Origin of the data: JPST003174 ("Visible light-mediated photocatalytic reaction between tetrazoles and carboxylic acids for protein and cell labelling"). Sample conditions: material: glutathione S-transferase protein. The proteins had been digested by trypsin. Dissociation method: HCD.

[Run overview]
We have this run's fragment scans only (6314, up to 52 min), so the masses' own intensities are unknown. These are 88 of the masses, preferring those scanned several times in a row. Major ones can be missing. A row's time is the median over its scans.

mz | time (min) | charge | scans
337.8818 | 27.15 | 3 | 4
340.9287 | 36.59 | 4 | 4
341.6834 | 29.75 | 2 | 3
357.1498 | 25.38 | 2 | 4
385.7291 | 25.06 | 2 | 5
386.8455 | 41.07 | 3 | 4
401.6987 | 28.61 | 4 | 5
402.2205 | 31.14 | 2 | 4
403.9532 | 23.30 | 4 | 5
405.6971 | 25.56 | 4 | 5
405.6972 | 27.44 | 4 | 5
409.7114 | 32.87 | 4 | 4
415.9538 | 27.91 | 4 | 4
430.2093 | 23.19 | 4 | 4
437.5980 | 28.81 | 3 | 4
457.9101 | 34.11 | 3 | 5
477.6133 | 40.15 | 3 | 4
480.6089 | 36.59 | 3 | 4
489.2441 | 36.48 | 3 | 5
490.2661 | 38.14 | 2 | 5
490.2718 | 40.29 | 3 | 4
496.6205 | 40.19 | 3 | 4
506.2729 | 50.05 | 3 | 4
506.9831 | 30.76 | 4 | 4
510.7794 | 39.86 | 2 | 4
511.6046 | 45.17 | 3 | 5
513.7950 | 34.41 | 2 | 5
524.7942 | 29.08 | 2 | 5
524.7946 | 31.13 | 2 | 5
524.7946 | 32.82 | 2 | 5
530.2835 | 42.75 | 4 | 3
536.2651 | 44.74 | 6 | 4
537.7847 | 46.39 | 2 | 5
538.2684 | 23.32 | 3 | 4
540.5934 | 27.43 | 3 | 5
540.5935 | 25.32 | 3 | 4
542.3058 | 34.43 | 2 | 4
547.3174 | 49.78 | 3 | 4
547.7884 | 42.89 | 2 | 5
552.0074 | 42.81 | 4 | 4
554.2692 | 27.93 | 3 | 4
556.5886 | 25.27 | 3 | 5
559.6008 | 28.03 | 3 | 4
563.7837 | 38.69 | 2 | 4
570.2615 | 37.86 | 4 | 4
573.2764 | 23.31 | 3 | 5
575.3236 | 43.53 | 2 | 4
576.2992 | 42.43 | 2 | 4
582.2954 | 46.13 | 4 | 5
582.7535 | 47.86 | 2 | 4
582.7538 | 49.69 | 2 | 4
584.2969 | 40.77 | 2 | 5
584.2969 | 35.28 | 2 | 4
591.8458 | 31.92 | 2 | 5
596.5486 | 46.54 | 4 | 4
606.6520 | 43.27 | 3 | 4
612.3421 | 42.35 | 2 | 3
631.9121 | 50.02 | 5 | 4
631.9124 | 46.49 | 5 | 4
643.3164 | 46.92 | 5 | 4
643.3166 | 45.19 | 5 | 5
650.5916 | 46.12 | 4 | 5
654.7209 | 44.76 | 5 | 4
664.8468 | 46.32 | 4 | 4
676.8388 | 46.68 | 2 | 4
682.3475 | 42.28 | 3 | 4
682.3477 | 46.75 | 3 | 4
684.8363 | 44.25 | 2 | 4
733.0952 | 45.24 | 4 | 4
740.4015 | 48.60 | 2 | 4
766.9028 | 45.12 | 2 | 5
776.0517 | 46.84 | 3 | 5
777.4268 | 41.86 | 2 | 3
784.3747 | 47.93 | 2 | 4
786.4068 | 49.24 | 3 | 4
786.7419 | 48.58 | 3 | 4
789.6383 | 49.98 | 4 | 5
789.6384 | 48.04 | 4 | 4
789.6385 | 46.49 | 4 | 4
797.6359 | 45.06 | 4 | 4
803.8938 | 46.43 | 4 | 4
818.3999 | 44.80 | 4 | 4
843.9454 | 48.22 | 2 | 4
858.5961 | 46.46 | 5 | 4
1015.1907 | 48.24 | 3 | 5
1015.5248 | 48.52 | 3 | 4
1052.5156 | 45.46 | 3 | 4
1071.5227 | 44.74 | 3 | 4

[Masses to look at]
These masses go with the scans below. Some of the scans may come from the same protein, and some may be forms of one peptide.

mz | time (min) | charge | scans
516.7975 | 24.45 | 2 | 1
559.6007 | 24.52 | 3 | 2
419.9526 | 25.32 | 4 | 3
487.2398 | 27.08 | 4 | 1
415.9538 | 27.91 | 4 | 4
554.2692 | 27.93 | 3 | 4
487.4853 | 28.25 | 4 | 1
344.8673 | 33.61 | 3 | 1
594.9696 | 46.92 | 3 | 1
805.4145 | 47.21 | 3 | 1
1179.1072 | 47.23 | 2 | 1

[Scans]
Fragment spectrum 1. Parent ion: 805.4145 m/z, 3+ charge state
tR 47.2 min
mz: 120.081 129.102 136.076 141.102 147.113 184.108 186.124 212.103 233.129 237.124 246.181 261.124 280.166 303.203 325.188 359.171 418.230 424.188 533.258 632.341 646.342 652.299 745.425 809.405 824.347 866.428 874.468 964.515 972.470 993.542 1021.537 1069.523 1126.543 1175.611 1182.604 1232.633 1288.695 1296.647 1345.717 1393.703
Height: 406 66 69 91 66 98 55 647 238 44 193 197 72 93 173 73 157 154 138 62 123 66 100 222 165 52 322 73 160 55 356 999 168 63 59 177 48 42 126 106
Best candidate: (+57.02)-KFELGLEFPNLPYYIDGDVK [0.50]; K(+57.02)FELGLEFPNLPYYIDGDVK [0.35]; KFE(+57.02)LGLEFPNLPYYIDGDVK [0.05]
Explained peaks (best match): 120.081 is imm. F | 129.102 is y1-H2O | 136.076 is imm. Y | 147.113 is y1 | 184.108 is int. PN-CO | 186.124 is b1 | 212.103 is int. PN | 233.129 is int. PY-CO | 246.181 is y2 | 261.124 is int. PY | 325.188 is int. PNL | 359.171 is int. FPN | 418.230 is y4 | 424.188 is int. PYY | 533.258 is y5 | 632.341 is b5 | 646.342 is y6 | 652.299 is int. PYYID | 745.425 is b6 | 809.405 is y7 | 874.468 is b7 | 972.470 is y8 | 993.542 is a8 | 1021.537 is b8 | 1069.523 is y9 | 1182.604 is y10 | 1232.633 is b10 | 1296.647 is y11 | 1345.717 is b11 | 1393.703 is y12

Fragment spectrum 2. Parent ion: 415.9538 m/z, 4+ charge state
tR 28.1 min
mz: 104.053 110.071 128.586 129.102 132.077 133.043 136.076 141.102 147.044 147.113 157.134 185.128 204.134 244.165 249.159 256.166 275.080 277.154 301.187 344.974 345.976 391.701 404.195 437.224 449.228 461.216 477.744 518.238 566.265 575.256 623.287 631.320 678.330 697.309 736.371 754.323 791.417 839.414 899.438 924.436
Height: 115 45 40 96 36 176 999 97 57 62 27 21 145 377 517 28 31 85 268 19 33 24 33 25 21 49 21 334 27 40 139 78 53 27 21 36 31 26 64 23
Best candidate: YIADKH(+57.02)NMLGGC(+57.02)PK [0.35]; YIADK(+57.02)HNMLGGC(+57.02)PK [0.25]; YIAD(+57.02)KHNMLGGC(+57.02)PK [0.10]
Explained peaks (best match): 104.053 is imm. M | 110.071 is imm. H | 129.102 is y1-H2O | 133.043 is imm. C(cam) | 136.076 is imm. Y | 147.113 is y1 | 157.134 is int. IA-CO | 185.128 is int. IA | 244.165 is y2 | 249.159 is a2 | 275.080 is int. GGC(+57.02) | 277.154 is b2 | 404.195 is y3 | 437.224 is int. KH(+57.02)N | 461.216 is y4 | 518.238 is y5 | 631.320 is y6 | 899.438 is b7

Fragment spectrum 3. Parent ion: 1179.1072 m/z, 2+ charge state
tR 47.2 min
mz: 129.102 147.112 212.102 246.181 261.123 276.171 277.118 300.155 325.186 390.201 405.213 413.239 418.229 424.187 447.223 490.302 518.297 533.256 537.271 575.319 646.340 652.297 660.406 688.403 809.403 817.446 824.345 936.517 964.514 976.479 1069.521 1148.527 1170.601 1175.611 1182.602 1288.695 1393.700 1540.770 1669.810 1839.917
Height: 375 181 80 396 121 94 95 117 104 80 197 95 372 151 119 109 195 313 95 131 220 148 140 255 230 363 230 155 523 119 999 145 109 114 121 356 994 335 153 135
Best candidate: KFELGLEFPNLPYYIDGDVK [0.99]
Explained peaks: 129.102 is y1-H2O | 147.112 is y1 | 212.102 is int. PN | 246.181 is y2 | 261.123 is int. PY | 276.171 is b2 | 277.118 is int. FE | 300.155 is int. ELG | 325.186 is int. PNL | 390.201 is int. FEL | 405.213 is b3 | 413.239 is int. ELGL | 418.229 is y4 | 424.187 is int. PYY | 447.223 is int. FELG | 490.302 is a4 | 518.297 is b4 | 533.256 is y5 | 537.271 is int. LPYY | 575.319 is b5 | 646.340 is y6 | 652.297 is int. PYYID | 660.406 is a6 | 688.403 is b6 | 809.403 is y7 | 817.446 is b7 | 936.517 is a8 | 964.514 is b8 | 1069.521 is y9 | 1170.601 is precursor-NH3 2+ | 1175.611 is b10 | 1182.602 is y10 | 1288.695 is b11 | 1393.700 is y12 | 1540.770 is y13 | 1669.810 is y14 | 1839.917 is y16

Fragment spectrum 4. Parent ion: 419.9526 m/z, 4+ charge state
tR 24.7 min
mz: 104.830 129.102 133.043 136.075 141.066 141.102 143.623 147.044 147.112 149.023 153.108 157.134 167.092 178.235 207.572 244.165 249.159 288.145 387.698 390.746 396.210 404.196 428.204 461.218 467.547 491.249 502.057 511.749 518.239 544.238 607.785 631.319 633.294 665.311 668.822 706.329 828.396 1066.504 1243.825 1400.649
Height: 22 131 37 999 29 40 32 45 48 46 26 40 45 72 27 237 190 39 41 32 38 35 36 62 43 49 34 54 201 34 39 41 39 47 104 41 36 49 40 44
Best candidate: YIADKH(+57.02)NM(+15.99)LGGC(+57.02)PK [0.35]; YIADK(+57.02)HNM(+15.99)LGGC(+57.02)PK [0.20]; (+57.02)-YIADKHNM(+15.99)LGGC(+57.02)PK [0.05]; YIADK(+57.02)H(+15.99)NMLGGC(+57.02)PK [0.05]
Explained peaks (best match): 129.102 is y1-H2O | 133.043 is imm. C(cam) | 136.075 is imm. Y | 147.112 is y1 | 244.165 is y2 | 249.159 is a2 | 404.196 is y3 | 461.218 is y4 | 467.547 is y12 3+ | 518.239 is y5 | 607.785 is y10 2+ | 631.319 is y6 | 665.311 is y11 2+ | 1400.649 is y12

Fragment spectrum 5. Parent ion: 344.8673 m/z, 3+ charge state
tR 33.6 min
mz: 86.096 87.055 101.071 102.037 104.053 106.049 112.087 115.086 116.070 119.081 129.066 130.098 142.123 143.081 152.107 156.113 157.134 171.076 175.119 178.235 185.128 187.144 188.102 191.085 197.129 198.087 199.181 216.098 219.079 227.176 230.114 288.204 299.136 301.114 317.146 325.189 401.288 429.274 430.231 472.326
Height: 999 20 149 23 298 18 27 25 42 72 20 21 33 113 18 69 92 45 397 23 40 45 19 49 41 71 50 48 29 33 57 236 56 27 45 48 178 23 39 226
Best candidate: LTQSMAIIR [0.98]
Explained peaks: 86.096 is imm. L/I | 101.071 is imm. Q | 104.053 is imm. M | 112.087 is imm. R-NH3 | 157.134 is int. AI-CO | 175.119 is y1 | 185.128 is int. AI | 187.144 is a2 | 188.102 is int. QS-CO | 191.085 is int. SM-CO | 197.129 is b2-H2O | 198.087 is int. QS-H2O | 199.181 is int. II-CO | 216.098 is int. QS | 219.079 is int. SM | 227.176 is int. II | 230.114 is int. TQ | 288.204 is y2 | 299.136 is int. TQS-H2O | 317.146 is int. TQS | 325.189 is b3-H2O | 401.288 is y3 | 430.231 is b4 | 472.326 is y4

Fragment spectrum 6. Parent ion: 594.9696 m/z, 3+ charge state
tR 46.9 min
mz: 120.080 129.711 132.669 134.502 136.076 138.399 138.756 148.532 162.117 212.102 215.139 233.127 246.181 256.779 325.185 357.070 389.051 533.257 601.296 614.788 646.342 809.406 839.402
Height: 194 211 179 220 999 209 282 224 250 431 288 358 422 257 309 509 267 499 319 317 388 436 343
Against scan 3, the neutral mass is about 574.31 Da lighter. The peaks in common include that scan's y2, y5, y6 and y7. Moved by the same mass: scan 3's b10 to 601.296 (b5 here).
Best candidate: LEFPNLPYYIDGDVK [0.90]
Explained peaks: 120.080 is imm. F | 136.076 is imm. Y | 212.102 is int. PN | 215.139 is a2 | 246.181 is y2 | 325.185 is int. PNL | 533.257 is y5 | 601.296 is b5 | 646.342 is y6 | 809.406 is y7

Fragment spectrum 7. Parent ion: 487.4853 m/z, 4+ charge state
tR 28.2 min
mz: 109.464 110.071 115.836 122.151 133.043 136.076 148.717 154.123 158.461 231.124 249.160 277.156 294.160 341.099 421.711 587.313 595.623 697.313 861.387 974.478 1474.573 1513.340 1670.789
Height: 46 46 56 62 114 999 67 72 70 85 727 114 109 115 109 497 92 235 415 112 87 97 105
Best candidate: YIADKHNMLGGC(+57.02)PK(+58.01)ER [0.35]
Explained peaks: 110.071 is imm. H | 133.043 is imm. C(cam) | 136.076 is imm. Y | 249.160 is a2 | 277.156 is b2 | 294.160 is y4 2+ | 421.711 is b7 2+ | 587.313 is y4 | 861.387 is y7 | 974.478 is y8 | 1670.789 is y14

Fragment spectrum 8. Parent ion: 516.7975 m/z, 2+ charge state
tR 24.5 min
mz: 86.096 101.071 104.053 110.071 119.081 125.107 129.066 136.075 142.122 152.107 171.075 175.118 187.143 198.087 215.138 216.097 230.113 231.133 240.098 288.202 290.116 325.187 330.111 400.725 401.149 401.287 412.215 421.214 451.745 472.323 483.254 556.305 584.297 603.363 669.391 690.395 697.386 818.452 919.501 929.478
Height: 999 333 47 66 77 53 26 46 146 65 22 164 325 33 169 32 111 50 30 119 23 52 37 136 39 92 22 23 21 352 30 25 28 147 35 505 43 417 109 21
The same neutral mass as scan 5, at another charge, but 9 min earlier. Recurring here: that scan's y1, y2, y3 and y4.
Best candidate: LTQSMAIIR [0.99]
Explained peaks: 86.096 is imm. L/I | 101.071 is imm. Q | 104.053 is imm. M | 175.118 is y1 | 187.143 is a2 | 198.087 is int. QS-H2O | 215.138 is b2 | 216.097 is int. QS | 230.113 is int. TQ | 288.202 is y2 | 290.116 is int. SMA | 325.187 is b3-H2O | 400.725 is y7-H2O 2+ | 401.287 is y3 | 412.215 is b4-H2O | 451.745 is y8-NH3 2+ | 472.323 is y4 | 603.363 is y5 | 690.395 is y6 | 818.452 is y7 | 919.501 is y8

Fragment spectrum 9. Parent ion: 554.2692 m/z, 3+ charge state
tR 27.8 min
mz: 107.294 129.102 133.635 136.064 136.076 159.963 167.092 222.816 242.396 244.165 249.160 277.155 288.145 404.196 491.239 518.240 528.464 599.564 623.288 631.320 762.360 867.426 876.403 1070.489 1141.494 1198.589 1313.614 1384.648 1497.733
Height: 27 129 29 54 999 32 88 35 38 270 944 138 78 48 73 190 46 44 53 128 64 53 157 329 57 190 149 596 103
Best candidate: YIADKH(+57.02)NMLGGC(+57.02)PK [0.80]; YIADK(+57.02)HNMLGGC(+57.02)PK [0.05]
Explained peaks (best match): 129.102 is y1-H2O | 136.076 is imm. Y | 244.165 is y2 | 249.160 is a2 | 277.155 is b2 | 404.196 is y3 | 518.240 is y5 | 631.320 is y6 | 762.360 is y7 | 876.403 is y8 | 1070.489 is y9 | 1198.589 is y10 | 1313.614 is y11 | 1384.648 is y12 | 1497.733 is y13

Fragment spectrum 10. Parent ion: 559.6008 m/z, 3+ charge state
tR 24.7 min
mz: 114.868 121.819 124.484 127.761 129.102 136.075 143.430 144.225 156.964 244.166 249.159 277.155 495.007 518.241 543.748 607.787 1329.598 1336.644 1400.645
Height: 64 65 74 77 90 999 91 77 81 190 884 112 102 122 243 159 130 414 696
Best candidate: YIADKH(+57.02)NM(+15.99)LGGC(+57.02)PK [0.35]
Explained peaks: 129.102 is y1-H2O | 136.075 is imm. Y | 244.166 is y2 | 249.159 is a2 | 277.155 is b2 | 518.241 is y5 | 543.748 is y9 2+ | 607.787 is y10 2+ | 1329.598 is y11 | 1336.644 is y12-CH4SO | 1400.645 is y12

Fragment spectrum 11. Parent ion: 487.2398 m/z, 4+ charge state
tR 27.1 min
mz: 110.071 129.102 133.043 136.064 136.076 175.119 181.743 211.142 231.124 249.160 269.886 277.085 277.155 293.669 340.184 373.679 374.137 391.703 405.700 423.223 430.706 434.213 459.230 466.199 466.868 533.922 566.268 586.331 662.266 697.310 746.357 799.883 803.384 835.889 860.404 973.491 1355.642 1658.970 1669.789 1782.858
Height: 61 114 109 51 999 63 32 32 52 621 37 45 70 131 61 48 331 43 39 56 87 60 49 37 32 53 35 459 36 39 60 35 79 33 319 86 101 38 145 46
Best candidate: YIADKHNMLGGC(+57.02)PK(+57.02)ER [0.45]; YIADKHNMLGGC(+57.02)PKE(+57.02)R [0.30]
Explained peaks (best match): 110.071 is imm. H | 133.043 is imm. C(cam) | 136.076 is imm. Y | 175.119 is y1 | 249.160 is a2 | 277.155 is b2 | 293.669 is y4 2+ | 373.679 is y5 2+ | 430.706 is y7 2+ | 586.331 is y4 | 746.357 is y5 | 799.883 is y13 2+ | 803.384 is y6 | 860.404 is y7 | 973.491 is y8 | 1355.642 is y11 | 1669.789 is y14 | 1782.858 is y15

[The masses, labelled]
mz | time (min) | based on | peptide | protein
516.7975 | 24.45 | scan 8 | LTQSMAIIR | Glutathione S-transferase class-mu 26 kDa isozyme (P08515)
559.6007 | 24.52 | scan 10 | YIADKH(+57.02)NM(+15.99)LGGC(+57.02)PK (only a guess) | Glutathione S-transferase class-mu 26 kDa isozyme (P08515), if the peptide is right
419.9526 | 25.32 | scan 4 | YIADKH(+57.02)NM(+15.99)LGGC(+57.02)PK (only a guess) | Glutathione S-transferase class-mu 26 kDa isozyme (P08515), if the peptide is right
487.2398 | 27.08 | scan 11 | YIADKHNMLGGC(+57.02)PK(+57.02)ER (only a guess) | Glutathione S-transferase class-mu 26 kDa isozyme (P08515), if the peptide is right
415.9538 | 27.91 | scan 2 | YIADKH(+57.02)NMLGGC(+57.02)PK (only a guess) | Glutathione S-transferase class-mu 26 kDa isozyme (P08515), if the peptide is right
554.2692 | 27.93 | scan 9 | YIADKH(+57.02)NMLGGC(+57.02)PK (site uncertain) | Glutathione S-transferase class-mu 26 kDa isozyme (P08515)
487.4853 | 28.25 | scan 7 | YIADKHNMLGGC(+57.02)PK(+58.01)ER (only a guess) | Glutathione S-transferase class-mu 26 kDa isozyme (P08515), if the peptide is right
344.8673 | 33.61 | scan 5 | LTQSMAIIR | Glutathione S-transferase class-mu 26 kDa isozyme (P08515)
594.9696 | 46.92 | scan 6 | LEFPNLPYYIDGDVK | Glutathione S-transferase class-mu 26 kDa isozyme (P08515)
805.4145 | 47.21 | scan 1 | (+57.02)-KFELGLEFPNLPYYIDGDVK (site uncertain) | Glutathione S-transferase class-mu 26 kDa isozyme (P08515)
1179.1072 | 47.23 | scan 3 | KFELGLEFPNLPYYIDGDVK | Glutathione S-transferase class-mu 26 kDa isozyme (P08515)

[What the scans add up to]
- Scans 1, 3, 5, 6, 8 and 9: 4 peptides of Glutathione S-transferase class-mu 26 kDa isozyme (P08515, Schistosoma japonicum). These scans cover residues 45-87 of its 218 residues. Scans 2, 4, 7, 10 and 11 may belong here too.